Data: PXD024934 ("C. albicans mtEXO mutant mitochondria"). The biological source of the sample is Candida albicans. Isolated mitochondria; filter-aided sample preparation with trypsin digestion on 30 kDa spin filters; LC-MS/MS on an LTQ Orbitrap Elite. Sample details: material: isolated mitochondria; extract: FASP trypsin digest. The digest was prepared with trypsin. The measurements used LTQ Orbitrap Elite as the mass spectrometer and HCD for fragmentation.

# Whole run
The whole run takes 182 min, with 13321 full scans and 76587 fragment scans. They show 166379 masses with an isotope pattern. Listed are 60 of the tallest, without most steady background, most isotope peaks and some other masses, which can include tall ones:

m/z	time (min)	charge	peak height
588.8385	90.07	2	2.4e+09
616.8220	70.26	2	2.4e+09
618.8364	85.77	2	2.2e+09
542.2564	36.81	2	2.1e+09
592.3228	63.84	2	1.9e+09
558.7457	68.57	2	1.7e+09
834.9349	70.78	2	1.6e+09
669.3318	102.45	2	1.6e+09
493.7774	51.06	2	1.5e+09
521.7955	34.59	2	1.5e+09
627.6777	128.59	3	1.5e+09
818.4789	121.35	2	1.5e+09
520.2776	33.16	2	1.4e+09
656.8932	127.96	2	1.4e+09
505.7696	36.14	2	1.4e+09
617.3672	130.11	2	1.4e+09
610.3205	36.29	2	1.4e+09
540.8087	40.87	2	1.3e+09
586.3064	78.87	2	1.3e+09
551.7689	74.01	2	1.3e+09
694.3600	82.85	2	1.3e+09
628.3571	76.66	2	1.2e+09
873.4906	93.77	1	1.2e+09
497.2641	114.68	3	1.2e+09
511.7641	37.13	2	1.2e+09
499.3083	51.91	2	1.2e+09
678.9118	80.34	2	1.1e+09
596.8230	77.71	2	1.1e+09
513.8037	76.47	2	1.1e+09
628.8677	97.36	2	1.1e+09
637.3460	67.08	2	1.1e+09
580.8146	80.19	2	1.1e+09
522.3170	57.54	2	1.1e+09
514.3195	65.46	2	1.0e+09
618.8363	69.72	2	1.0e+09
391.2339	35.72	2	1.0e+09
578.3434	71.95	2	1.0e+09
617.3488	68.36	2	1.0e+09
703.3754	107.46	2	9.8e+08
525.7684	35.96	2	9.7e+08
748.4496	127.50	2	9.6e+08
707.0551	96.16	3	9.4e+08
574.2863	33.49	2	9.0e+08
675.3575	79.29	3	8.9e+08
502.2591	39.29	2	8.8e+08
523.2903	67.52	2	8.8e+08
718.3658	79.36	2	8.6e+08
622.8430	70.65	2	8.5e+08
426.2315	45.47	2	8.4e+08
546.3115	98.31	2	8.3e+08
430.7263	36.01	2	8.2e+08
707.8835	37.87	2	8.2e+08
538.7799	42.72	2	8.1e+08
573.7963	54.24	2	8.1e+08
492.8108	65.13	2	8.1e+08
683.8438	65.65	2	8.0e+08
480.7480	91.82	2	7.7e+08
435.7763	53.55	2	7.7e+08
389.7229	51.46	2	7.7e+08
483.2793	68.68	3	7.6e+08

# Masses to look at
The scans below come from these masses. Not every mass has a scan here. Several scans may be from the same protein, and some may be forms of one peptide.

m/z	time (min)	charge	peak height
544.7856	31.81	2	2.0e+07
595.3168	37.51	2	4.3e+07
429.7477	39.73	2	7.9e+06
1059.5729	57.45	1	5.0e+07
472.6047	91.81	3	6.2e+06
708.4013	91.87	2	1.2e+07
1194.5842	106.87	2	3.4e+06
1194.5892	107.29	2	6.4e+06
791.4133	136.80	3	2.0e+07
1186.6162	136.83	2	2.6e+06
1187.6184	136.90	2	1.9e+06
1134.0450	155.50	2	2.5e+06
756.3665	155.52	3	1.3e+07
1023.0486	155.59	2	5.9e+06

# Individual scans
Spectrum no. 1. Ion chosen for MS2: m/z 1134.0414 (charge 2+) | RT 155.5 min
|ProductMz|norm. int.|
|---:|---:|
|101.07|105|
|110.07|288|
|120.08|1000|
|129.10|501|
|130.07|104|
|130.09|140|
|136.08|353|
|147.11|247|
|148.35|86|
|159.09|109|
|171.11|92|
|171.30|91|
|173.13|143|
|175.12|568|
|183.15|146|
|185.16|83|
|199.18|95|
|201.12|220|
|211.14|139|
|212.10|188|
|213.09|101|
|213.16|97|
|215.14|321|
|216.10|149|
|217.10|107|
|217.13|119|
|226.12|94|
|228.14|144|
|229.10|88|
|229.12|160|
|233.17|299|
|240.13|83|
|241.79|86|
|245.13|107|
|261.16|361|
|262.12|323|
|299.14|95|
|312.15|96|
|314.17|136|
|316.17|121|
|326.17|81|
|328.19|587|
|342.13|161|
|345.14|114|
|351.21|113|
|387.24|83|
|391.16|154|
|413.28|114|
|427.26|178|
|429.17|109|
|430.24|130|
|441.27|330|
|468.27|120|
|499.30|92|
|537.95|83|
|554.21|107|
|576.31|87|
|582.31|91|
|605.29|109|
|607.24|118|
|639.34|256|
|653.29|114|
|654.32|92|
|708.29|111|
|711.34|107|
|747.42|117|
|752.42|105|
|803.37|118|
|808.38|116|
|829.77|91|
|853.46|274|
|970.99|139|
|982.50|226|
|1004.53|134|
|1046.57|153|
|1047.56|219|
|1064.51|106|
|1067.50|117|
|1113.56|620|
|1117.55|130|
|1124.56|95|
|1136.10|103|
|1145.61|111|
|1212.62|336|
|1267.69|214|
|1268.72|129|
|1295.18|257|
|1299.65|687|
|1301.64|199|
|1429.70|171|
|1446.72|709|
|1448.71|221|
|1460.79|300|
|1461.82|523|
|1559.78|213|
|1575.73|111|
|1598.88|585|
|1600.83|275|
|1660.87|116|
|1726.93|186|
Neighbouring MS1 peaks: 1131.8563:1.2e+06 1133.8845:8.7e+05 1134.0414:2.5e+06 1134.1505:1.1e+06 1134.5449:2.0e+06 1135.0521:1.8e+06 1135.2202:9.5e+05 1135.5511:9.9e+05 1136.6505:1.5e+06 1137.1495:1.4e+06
Assignment: FNETDTLFSVMETLGNGVHR
ID confidence: 0.90
Annotated peaks: 110.07 -> imm(H); 120.08 -> imm(F); 175.12 -> y1; 229.10 -> internal GNG; 262.12 -> b2; 345.14 -> internal NET; 391.16 -> b3; 468.27 -> y4; 582.31 -> y5; 607.24 -> b5; 639.34 -> y6; 708.29 -> b6; 752.42 -> y7; 803.37 -> b7-H2O; 853.46 -> y8; 982.50 -> y9; 1113.56 -> y10; 1212.62 -> y11; 1299.65 -> y12; 1429.70 -> y13-NH3; 1446.72 -> y13; 1559.78 -> y14; 1660.87 -> y15

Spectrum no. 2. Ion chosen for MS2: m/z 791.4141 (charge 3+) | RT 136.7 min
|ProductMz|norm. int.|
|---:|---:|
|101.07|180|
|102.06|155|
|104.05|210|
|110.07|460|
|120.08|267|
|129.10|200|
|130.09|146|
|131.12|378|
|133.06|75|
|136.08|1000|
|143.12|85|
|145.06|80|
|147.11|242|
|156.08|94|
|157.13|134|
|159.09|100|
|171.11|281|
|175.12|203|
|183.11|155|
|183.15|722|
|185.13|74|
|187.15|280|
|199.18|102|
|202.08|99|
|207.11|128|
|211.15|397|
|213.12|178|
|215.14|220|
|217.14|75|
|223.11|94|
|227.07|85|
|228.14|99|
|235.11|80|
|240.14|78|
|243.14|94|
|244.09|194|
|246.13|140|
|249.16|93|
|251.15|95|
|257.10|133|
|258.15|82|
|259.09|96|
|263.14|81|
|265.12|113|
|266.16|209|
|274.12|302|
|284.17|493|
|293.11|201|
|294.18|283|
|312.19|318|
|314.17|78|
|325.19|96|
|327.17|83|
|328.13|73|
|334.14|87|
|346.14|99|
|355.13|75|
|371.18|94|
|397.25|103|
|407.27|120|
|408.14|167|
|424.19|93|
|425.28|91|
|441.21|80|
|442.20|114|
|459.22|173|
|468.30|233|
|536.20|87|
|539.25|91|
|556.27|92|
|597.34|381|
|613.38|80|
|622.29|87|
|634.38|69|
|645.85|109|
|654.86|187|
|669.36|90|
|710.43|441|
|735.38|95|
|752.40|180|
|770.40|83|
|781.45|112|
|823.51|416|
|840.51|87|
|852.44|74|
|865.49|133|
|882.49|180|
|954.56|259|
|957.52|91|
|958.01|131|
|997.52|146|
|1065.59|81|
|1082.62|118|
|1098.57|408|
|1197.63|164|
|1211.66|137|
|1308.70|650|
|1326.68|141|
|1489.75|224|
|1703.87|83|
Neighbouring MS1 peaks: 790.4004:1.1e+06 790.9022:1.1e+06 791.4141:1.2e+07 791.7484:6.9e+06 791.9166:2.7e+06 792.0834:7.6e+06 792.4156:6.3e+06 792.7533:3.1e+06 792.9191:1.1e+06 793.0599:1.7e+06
Assignment: IGSSNPITIYEDQMLIEALHK
ID confidence: 0.99
Annotated peaks: 101.07 -> imm(Q); 102.06 -> imm(E); 104.05 -> imm(M); 110.07 -> imm(H); 129.10 -> y1-H2O; 130.09 -> y1-NH3; 136.08 -> imm(Y); 143.12 -> a2; 147.11 -> y1; 171.11 -> b2; 240.14 -> b3-H2O; 258.15 -> b3; 266.16 -> y2-H2O; 284.17 -> y2; 294.18 -> internal PIT-H2O; 312.19 -> internal PIT; 314.17 -> internal IEA; 325.19 -> internal NPI; 327.17 -> b4-H2O; 346.14 -> internal GSSN; 408.14 -> internal YED; 425.28 -> internal PITI; 441.21 -> b5-H2O; 442.20 -> b5-NH3; 459.22 -> b5; 468.30 -> y4; 536.20 -> internal YEDQ; 539.25 -> b6-NH3; 556.27 -> b6; 597.34 -> y5; 669.36 -> b7; 710.43 -> y6; 752.40 -> b8-H2O; 770.40 -> b8; 823.51 -> y7; 852.44 -> y14++; 865.49 -> b9-H2O; 954.56 -> y8; 957.52 -> y16++; 1065.59 -> y9-NH3; 1082.62 -> y9; 1197.63 -> y10; 1326.68 -> y11; 1489.75 -> y12; 1703.87 -> y14

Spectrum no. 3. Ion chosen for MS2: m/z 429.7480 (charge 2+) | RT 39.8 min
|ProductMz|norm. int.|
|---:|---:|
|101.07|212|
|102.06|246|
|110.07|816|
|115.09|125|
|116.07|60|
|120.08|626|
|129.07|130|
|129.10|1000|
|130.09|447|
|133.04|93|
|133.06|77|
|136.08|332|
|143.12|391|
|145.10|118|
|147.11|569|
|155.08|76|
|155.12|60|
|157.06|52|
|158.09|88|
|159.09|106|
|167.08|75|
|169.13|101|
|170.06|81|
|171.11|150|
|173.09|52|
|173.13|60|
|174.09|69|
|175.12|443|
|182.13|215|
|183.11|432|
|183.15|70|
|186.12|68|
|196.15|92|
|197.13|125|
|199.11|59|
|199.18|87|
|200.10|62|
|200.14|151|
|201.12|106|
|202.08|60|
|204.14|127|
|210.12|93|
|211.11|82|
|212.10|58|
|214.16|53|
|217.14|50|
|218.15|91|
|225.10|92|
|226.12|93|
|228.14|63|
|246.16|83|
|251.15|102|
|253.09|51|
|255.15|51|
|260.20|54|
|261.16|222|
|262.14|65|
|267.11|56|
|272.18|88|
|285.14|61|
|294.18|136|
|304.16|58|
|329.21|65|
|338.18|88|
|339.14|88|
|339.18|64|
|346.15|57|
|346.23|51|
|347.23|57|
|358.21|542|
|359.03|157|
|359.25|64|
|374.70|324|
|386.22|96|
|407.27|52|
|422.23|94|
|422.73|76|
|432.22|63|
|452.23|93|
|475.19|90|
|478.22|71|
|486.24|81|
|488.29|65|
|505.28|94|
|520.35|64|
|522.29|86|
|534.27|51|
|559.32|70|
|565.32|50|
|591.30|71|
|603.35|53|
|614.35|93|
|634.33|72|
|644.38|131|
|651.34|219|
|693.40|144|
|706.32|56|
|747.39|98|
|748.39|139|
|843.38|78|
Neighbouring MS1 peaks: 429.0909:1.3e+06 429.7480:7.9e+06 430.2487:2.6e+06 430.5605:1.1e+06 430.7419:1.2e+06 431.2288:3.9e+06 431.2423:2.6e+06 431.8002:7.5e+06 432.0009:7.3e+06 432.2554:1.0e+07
Assignment: NSHLLFK
ID confidence: 0.95
Annotated peaks: 110.07 -> imm(H); 120.08 -> imm(F); 129.10 -> y1-H2O; 130.09 -> y1-NH3; 147.11 -> y1; 174.09 -> a2; 202.08 -> b2; 294.18 -> y2; 329.21 -> y5++; 338.18 -> internal SHL; 339.14 -> b3; 407.27 -> y3; 452.23 -> b4; 520.35 -> y4

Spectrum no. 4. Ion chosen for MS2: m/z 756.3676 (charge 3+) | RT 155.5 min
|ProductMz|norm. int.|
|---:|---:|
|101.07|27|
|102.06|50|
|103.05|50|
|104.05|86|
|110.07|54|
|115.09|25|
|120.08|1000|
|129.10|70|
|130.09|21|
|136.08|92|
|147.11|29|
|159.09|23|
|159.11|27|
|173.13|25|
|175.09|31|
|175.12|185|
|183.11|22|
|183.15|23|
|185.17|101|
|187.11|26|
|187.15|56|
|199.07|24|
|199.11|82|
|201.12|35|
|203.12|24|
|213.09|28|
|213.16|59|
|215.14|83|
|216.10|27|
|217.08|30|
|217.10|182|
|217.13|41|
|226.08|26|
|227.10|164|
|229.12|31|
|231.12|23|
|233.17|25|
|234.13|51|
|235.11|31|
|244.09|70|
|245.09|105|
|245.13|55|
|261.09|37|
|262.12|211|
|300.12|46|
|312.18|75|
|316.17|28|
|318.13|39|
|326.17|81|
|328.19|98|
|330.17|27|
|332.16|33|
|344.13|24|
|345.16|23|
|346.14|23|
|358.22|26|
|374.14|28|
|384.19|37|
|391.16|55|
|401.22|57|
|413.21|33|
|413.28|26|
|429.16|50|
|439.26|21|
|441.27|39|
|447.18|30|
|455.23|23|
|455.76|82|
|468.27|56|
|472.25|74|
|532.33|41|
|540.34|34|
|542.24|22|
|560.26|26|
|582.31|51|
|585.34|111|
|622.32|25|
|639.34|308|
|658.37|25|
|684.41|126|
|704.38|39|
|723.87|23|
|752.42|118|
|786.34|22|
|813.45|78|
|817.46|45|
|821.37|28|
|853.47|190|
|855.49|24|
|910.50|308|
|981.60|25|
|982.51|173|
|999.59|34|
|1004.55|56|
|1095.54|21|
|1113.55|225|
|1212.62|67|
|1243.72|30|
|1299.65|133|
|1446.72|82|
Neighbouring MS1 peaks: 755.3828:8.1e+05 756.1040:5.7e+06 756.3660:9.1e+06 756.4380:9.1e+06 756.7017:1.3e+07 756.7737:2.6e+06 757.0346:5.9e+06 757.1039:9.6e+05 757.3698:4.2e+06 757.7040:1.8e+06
Same neutral mass as scan 1, in a different charge state and at about the same time. Recurring here: that scan's y6, y7, y8, y9, y10, y11, y12 and y13.
Assignment: FNETDTLFSVMETLGNGVHR
ID confidence: 0.99
Annotated peaks: 102.06 -> imm(E); 104.05 -> imm(M); 110.07 -> imm(H); 120.08 -> imm(F); 159.11 -> internal SV-CO; 175.12 -> y1; 187.11 -> internal SV; 187.15 -> internal TL-CO; 199.07 -> internal TD-H2O; 203.12 -> internal VM-CO; 215.14 -> internal TL; 216.10 -> internal NE-CO; 217.08 -> internal TD; 217.10 -> internal FS-H2O; 226.08 -> internal NE-H2O; 231.12 -> internal VM; 234.13 -> a2; 235.11 -> internal FS; 244.09 -> internal NE; 245.09 -> b2-NH3; 261.09 -> internal ME; 262.12 -> b2; 300.12 -> internal TDT-H2O; 318.13 -> internal TDT; 374.14 -> b3-NH3; 391.16 -> b3; 468.27 -> y4; 582.31 -> y5; 639.34 -> y6; 723.87 -> y13++; 752.42 -> y7; 821.37 -> b7; 853.47 -> y8; 982.51 -> y9; 1095.54 -> y10-H2O; 1113.55 -> y10; 1212.62 -> y11; 1299.65 -> y12; 1446.72 -> y13
Likely interfering peptide: VLDLVKPFSPFLPEVIAPER [z=3] - 213.16 -> b2; 328.19 -> b3; 401.22 -> y3; 441.27 -> b4; 472.25 -> y4; 540.34 -> b5; 585.34 -> y5; 684.41 -> y6; 813.45 -> y7; 910.50 -> y8; 999.59 -> b9; 1243.72 -> b11

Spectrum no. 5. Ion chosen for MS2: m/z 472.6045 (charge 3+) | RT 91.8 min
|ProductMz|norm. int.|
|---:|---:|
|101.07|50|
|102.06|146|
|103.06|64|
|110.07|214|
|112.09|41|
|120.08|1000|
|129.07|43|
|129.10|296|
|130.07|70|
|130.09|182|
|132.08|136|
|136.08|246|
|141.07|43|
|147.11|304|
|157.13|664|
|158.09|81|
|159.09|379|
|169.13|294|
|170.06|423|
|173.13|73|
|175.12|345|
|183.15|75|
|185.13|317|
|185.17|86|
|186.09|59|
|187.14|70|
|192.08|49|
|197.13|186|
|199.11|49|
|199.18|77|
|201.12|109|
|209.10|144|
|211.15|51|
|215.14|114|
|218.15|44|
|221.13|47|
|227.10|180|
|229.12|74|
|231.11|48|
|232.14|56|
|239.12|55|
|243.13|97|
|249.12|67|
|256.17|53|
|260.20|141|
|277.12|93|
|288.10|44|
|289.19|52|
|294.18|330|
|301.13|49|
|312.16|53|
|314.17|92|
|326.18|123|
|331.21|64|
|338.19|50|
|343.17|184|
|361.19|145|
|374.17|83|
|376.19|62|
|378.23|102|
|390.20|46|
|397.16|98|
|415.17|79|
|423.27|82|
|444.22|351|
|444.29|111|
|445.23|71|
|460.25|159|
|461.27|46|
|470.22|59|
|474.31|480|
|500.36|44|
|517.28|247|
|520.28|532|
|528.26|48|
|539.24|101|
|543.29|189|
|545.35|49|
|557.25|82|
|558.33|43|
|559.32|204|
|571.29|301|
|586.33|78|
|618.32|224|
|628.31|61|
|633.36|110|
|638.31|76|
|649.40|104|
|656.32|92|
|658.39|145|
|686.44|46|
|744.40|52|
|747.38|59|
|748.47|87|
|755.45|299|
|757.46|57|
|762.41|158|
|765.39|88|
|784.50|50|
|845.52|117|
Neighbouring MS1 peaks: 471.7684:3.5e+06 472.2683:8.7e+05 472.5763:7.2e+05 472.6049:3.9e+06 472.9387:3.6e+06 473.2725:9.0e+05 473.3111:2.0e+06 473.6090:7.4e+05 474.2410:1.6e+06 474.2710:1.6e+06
Assignment: RGEEVPVEFIIK
ID confidence: 0.99
Annotated peaks: 102.06 -> imm(E); 112.09 -> imm(R-NH3); 120.08 -> imm(F); 129.10 -> y1-H2O; 130.09 -> y1-NH3; 147.11 -> y1; 187.14 -> y3++; 260.20 -> y2; 343.17 -> b3; 423.27 -> y7++; 543.29 -> a5; 571.29 -> b5; 649.40 -> y5; 845.52 -> y7
Likely interfering peptide: WPVDLVGR [z=2] - 175.12 -> y1; 232.14 -> y2; 331.21 -> y3; 444.29 -> y4; 559.32 -> y5; 658.39 -> y6; 755.45 -> y7

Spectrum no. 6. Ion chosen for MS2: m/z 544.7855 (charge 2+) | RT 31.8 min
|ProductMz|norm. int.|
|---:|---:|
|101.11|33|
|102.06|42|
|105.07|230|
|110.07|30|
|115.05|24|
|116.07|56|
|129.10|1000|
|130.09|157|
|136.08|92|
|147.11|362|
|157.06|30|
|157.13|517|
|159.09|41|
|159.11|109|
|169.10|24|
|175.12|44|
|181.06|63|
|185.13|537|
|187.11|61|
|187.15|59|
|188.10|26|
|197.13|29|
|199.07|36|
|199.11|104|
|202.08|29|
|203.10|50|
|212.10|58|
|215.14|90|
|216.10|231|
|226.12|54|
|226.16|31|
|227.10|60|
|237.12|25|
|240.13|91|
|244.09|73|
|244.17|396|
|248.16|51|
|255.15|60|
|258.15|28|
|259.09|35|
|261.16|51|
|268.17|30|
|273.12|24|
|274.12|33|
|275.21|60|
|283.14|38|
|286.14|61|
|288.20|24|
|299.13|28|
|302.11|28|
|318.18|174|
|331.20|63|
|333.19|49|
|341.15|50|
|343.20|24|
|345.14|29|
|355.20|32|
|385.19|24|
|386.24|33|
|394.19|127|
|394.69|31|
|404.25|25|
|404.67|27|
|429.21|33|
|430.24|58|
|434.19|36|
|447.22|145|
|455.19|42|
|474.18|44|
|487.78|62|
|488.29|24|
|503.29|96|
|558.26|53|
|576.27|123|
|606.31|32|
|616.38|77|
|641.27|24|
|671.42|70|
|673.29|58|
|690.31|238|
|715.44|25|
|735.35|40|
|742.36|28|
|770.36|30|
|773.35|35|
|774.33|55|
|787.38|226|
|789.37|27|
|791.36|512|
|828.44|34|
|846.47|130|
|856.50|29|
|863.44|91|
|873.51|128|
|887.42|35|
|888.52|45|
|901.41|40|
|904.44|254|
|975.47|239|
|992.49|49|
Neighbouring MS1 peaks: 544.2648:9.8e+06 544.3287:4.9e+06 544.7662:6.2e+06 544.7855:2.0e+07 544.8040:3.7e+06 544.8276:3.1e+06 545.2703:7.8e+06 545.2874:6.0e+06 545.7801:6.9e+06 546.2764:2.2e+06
Assignment: IAITNEEGNK
ID confidence: 0.99
Annotated peaks: 101.11 -> imm(K); 102.06 -> imm(E); 129.10 -> y1-H2O; 130.09 -> y1-NH3; 147.11 -> y1; 157.13 -> a2; 185.13 -> b2; 261.16 -> y2; 318.18 -> y3; 345.14 -> internal TNE; 429.21 -> y4-H2O; 447.22 -> y4; 474.18 -> internal TNEE; 558.26 -> y5-H2O; 576.27 -> y5; 673.29 -> y6-NH3; 690.31 -> y6; 773.35 -> y7-H2O; 774.33 -> y7-NH3; 791.36 -> y7; 887.42 -> y8-NH3; 904.44 -> y8; 975.47 -> y9

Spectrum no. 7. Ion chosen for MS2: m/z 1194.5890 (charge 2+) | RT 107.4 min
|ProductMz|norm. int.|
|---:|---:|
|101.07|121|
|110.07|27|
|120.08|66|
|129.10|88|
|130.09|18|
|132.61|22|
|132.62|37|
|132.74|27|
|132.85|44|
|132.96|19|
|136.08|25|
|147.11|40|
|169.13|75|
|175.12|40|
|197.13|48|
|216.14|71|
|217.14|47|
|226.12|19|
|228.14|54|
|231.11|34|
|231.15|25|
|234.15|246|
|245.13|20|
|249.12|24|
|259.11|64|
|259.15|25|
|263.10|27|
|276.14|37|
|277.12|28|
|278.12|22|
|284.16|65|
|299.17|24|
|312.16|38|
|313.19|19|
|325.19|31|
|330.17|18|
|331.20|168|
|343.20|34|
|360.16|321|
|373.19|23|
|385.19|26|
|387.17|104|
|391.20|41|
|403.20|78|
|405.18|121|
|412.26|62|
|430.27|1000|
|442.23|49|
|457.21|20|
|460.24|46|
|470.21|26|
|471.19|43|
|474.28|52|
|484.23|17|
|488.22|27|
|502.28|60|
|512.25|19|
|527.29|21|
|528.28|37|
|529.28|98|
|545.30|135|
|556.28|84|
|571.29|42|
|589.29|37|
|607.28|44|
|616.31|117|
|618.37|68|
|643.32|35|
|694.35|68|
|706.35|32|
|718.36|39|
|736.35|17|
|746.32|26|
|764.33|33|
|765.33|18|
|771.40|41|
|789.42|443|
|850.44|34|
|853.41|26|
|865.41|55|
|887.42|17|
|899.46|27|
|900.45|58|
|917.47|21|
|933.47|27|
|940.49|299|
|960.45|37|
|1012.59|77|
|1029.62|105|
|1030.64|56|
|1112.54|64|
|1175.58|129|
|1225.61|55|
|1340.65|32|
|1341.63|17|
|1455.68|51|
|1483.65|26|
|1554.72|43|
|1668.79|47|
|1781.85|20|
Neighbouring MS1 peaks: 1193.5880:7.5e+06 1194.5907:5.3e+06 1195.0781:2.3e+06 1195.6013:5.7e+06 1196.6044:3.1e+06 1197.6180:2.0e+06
Assignment: INYSELNVDDIGDPNISPQER
ID confidence: 0.90
Annotated peaks: 101.07 -> imm(Q); 136.08 -> imm(Y); 175.12 -> y1; 228.14 -> b2; 373.19 -> b3-H2O; 391.20 -> b3; 512.25 -> y4-NH3; 529.28 -> y4; 607.28 -> b5; 616.31 -> y5; 933.47 -> b8; 940.49 -> y8; 1112.54 -> y10; 1340.65 -> y12; 1455.68 -> y13; 1668.79 -> y15

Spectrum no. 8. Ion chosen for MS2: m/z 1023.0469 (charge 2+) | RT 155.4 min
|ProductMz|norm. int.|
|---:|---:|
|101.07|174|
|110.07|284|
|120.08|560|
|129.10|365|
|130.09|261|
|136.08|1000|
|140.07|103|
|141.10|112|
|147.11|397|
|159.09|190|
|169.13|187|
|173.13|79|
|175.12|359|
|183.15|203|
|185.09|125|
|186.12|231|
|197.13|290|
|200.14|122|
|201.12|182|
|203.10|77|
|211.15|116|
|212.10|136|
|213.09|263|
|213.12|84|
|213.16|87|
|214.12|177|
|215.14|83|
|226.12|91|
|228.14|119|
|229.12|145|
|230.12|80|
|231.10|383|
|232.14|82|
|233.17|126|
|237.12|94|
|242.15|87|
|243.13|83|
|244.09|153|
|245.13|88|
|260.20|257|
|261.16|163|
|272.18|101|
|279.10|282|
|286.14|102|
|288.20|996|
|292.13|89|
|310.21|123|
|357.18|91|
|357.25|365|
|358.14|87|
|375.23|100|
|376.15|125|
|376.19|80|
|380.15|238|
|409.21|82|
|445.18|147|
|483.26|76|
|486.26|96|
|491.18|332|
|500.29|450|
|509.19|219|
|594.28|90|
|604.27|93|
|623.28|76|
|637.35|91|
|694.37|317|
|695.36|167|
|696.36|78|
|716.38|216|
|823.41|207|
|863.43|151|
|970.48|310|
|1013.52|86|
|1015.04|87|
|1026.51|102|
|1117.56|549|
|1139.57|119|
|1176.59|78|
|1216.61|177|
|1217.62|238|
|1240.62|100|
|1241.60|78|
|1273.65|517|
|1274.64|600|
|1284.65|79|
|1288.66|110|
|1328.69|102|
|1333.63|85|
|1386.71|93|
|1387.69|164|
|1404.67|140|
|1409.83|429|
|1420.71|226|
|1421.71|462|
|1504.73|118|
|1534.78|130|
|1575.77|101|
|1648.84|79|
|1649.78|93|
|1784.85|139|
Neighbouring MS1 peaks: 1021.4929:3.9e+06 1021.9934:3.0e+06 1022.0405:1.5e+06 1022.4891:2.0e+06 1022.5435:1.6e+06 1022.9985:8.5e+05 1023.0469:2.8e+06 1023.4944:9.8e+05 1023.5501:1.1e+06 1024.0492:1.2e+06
Assignment: RFPSLDFYLTSTLQDLK isolated at M+1
ID confidence: 0.65
Not ruled out: another sequence or form, 0.35
Annotated peaks: 101.07 -> imm(Q); 120.08 -> imm(F); 129.10 -> y1-H2O; 130.09 -> y1-NH3; 136.08 -> imm(Y); 147.11 -> y1; 260.20 -> y2; 375.23 -> y3; 486.26 -> y4-NH3; 716.38 -> b6; 863.43 -> b7; 1013.52 -> parent-H2O++; 1026.51 -> b8; 1139.57 -> b9; 1240.62 -> b10; 1328.69 -> y11; 1784.85 -> b15

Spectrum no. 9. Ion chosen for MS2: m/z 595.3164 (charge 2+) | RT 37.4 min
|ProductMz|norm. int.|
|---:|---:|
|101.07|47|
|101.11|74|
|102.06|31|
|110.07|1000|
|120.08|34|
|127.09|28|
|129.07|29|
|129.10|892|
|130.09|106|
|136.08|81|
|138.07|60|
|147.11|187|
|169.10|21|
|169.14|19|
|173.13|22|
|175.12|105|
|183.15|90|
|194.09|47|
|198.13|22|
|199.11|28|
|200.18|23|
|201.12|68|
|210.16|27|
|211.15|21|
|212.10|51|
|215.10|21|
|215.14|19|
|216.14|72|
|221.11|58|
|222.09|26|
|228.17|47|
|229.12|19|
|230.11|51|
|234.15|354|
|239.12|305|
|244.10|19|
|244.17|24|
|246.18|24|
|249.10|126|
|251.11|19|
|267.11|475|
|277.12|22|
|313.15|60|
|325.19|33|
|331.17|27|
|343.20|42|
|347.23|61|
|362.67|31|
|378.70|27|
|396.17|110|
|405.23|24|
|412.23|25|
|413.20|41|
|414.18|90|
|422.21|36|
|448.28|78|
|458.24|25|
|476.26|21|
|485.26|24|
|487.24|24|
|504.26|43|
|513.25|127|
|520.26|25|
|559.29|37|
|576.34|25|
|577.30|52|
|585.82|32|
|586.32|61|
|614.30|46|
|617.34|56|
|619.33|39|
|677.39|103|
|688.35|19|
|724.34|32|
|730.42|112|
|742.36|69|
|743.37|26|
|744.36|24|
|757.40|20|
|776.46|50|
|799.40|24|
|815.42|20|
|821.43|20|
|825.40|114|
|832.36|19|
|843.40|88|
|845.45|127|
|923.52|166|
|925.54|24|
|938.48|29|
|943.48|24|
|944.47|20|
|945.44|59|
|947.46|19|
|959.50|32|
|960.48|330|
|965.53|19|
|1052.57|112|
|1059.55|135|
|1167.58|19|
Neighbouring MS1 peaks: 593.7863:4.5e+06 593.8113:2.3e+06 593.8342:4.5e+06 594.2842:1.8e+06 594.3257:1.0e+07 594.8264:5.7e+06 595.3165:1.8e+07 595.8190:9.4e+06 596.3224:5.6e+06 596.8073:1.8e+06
Assignment: HEFVTQTISK
ID confidence: 0.99
Annotated peaks: 101.07 -> imm(Q); 101.11 -> imm(K); 102.06 -> imm(E); 110.07 -> imm(H); 120.08 -> imm(F); 129.10 -> y1-H2O; 130.09 -> y1-NH3; 147.11 -> y1; 173.13 -> internal VT-CO; 201.12 -> internal VT; 212.10 -> internal TQ-H2O; 215.14 -> internal TI; 216.14 -> y2-H2O; 230.11 -> internal TQ; 234.15 -> y2; 239.12 -> a2; 249.10 -> b2-H2O; 267.11 -> b2; 277.12 -> internal EF; 313.15 -> internal TQT-H2O; 325.19 -> internal QTI-H2O; 331.17 -> internal TQT; 343.20 -> internal QTI; 347.23 -> y3; 362.67 -> b6-H2O++; 396.17 -> b3-H2O; 413.20 -> b7-H2O++; 414.18 -> b3; 422.21 -> b7++; 448.28 -> y4; 513.25 -> b4; 576.34 -> y5; 586.32 -> parent-H2O++; 614.30 -> b5; 677.39 -> y6; 724.34 -> b6-H2O; 742.36 -> b6; 776.46 -> y7; 825.40 -> b7-H2O; 843.40 -> b7; 923.52 -> y8; 938.48 -> b8-H2O; 1052.57 -> y9
Likely interfering peptide: KVNDILNQSR [z=2] - 175.12 -> y1; 228.17 -> b2; 504.26 -> y4; 617.34 -> y5; 730.42 -> y6; 845.45 -> y7; 959.50 -> y8

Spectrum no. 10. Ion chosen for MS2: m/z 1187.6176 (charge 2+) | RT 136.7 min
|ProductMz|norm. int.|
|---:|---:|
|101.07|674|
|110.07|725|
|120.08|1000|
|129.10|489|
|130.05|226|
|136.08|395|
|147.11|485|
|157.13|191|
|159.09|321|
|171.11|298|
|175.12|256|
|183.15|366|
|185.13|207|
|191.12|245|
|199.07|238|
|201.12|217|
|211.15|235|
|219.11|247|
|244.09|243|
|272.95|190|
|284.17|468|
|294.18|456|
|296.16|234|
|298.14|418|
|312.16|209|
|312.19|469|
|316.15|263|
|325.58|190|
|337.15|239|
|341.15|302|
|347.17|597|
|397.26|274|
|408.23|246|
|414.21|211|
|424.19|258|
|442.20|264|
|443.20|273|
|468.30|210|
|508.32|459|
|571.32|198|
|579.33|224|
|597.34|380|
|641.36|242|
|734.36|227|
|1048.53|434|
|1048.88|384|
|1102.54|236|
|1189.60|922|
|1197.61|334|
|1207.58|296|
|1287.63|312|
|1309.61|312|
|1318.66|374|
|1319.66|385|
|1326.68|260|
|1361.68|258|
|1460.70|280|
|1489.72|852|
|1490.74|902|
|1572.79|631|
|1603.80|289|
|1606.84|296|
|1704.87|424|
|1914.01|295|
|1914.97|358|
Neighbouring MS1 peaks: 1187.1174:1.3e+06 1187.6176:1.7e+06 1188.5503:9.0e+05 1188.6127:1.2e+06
Assignment: IGSSNPITIYEDQ[+0.9840]MLIEALHK isolated at M+1
ID confidence: 0.50
Not ruled out: IGSSNPITIYEDQMLIEALHK isolated at M+2, 0.35; another sequence or form, 0.15
The extra dalton could be deamidation or an isotope peak.
Annotated peaks for the leading candidate: 110.07 -> imm(H); 129.10 -> y1-H2O; 136.08 -> imm(Y); 147.11 -> y1; 171.11 -> b2; 284.17 -> y2; 294.18 -> internal PIT-H2O; 312.19 -> internal PIT; 397.26 -> y3; 442.20 -> b5-NH3; 468.30 -> y4; 579.33 -> y5-H2O; 597.34 -> y5; 1490.74 -> y12; 1603.80 -> y13; 1704.87 -> y14; 1914.97 -> y16

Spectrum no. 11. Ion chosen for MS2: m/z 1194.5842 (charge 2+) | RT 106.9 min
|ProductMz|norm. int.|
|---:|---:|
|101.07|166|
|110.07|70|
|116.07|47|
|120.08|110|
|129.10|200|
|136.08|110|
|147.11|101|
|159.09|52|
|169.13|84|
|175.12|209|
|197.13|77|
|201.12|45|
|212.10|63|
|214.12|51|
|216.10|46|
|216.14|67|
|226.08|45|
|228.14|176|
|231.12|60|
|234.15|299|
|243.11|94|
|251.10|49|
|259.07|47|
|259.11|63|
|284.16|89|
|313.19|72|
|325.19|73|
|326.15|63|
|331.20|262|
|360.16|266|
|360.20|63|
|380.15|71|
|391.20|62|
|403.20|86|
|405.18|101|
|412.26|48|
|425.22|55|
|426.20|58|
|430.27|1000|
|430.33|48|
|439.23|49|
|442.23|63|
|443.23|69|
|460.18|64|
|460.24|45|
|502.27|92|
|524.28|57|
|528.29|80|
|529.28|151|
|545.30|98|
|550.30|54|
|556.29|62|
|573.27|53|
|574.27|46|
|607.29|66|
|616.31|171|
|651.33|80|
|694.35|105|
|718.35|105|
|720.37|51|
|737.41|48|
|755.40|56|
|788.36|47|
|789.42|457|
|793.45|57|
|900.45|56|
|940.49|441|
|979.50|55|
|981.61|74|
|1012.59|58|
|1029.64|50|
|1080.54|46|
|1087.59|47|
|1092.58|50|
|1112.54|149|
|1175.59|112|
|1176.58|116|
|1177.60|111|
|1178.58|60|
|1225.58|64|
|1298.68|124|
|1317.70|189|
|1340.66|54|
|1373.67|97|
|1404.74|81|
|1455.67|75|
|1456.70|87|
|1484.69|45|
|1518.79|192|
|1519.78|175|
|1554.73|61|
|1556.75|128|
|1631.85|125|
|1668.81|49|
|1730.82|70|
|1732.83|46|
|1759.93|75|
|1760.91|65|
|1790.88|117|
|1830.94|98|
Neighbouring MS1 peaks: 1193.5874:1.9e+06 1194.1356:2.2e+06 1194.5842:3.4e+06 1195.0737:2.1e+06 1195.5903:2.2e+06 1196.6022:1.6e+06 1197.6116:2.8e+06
The same precursor as scan 7. Recurring here: that scan's y1, y4, y5, y8, y10, y12, y13 and y15.
Assignment: INYSELNVDDIGDPNISPQER
ID confidence: 0.90
Annotated peaks: 101.07 -> imm(Q); 136.08 -> imm(Y); 175.12 -> y1; 228.14 -> b2; 391.20 -> b3; 529.28 -> y4; 616.31 -> y5; 720.37 -> b6; 940.49 -> y8; 1112.54 -> y10; 1340.66 -> y12; 1455.67 -> y13; 1554.73 -> y14; 1668.81 -> y15

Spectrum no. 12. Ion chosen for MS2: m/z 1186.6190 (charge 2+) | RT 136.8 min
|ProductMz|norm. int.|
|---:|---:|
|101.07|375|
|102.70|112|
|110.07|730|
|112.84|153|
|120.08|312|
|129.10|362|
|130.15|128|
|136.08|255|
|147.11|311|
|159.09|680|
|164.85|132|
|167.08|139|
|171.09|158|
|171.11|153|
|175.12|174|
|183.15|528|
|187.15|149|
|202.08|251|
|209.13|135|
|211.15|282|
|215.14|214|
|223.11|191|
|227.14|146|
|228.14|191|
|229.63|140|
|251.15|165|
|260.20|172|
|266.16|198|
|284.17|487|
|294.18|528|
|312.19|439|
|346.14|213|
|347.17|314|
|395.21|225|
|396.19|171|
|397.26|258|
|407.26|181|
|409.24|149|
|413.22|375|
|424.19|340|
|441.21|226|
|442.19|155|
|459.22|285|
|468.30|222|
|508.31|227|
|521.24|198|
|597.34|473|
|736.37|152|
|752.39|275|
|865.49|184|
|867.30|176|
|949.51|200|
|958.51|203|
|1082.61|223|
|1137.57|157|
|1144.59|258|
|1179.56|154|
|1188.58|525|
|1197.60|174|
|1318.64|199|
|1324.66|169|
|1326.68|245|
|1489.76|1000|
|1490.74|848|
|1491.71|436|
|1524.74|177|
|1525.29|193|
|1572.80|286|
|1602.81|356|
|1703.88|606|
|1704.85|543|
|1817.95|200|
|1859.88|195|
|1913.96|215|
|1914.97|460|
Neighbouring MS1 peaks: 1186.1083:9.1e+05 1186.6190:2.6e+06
The same neutral mass as scan 2, at another charge and at about the same time. Recurring here: scan 2's y1, y2, y4, y5, y9, y11, y12 and y14.
Assignment: IGSSNPITIYEDQMLIEALHK
ID confidence: 0.99
Annotated peaks: 101.07 -> imm(Q); 110.07 -> imm(H); 129.10 -> y1-H2O; 136.08 -> imm(Y); 147.11 -> y1; 171.11 -> b2; 266.16 -> y2-H2O; 284.17 -> y2; 294.18 -> internal PIT-H2O; 312.19 -> internal PIT; 346.14 -> internal GSSN; 397.26 -> y3; 441.21 -> b5-H2O; 442.19 -> b5-NH3; 459.22 -> b5; 468.30 -> y4; 597.34 -> y5; 736.37 -> y12-H2O++; 752.39 -> b8-H2O; 865.49 -> b9-H2O; 1082.61 -> y9; 1326.68 -> y11; 1489.76 -> y12; 1703.88 -> y14

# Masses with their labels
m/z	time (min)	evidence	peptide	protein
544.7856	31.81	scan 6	IAITNEEGNK	SDS24
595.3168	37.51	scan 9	HEFVTQTISK	SDS24
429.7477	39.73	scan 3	NSHLLFK	SDS24
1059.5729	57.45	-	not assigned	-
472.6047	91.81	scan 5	RGEEVPVEFIIK	SDS24
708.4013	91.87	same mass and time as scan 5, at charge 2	RGEEVPVEFIIK	SDS24
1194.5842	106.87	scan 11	INYSELNVDDIGDPNISPQER	SDS24
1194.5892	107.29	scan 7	INYSELNVDDIGDPNISPQER	SDS24
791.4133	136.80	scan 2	IGSSNPITIYEDQMLIEALHK	SDS24
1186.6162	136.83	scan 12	IGSSNPITIYEDQMLIEALHK	SDS24
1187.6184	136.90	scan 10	IGSSNPITIYEDQ[+0.9840]MLIEALHK isolated at M+1 (uncertain)	SDS24
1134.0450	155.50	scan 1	FNETDTLFSVMETLGNGVHR	SDS24
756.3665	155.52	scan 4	FNETDTLFSVMETLGNGVHR	SDS24
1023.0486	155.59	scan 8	RFPSLDFYLTSTLQDLK isolated at M+1 (uncertain)	SDS24, if the peptide is right

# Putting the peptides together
- Scans 1, 2, 3, 4, 5, 6, 7, 9, 10, 11 and 12: 7 peptides of Protein SDS23 (SDS24, Q5A744). These scans cover residues 213-243, 246-257, 267-296, 333-353 and 388-394 of its 628 residues. Scan 8 may belong here too.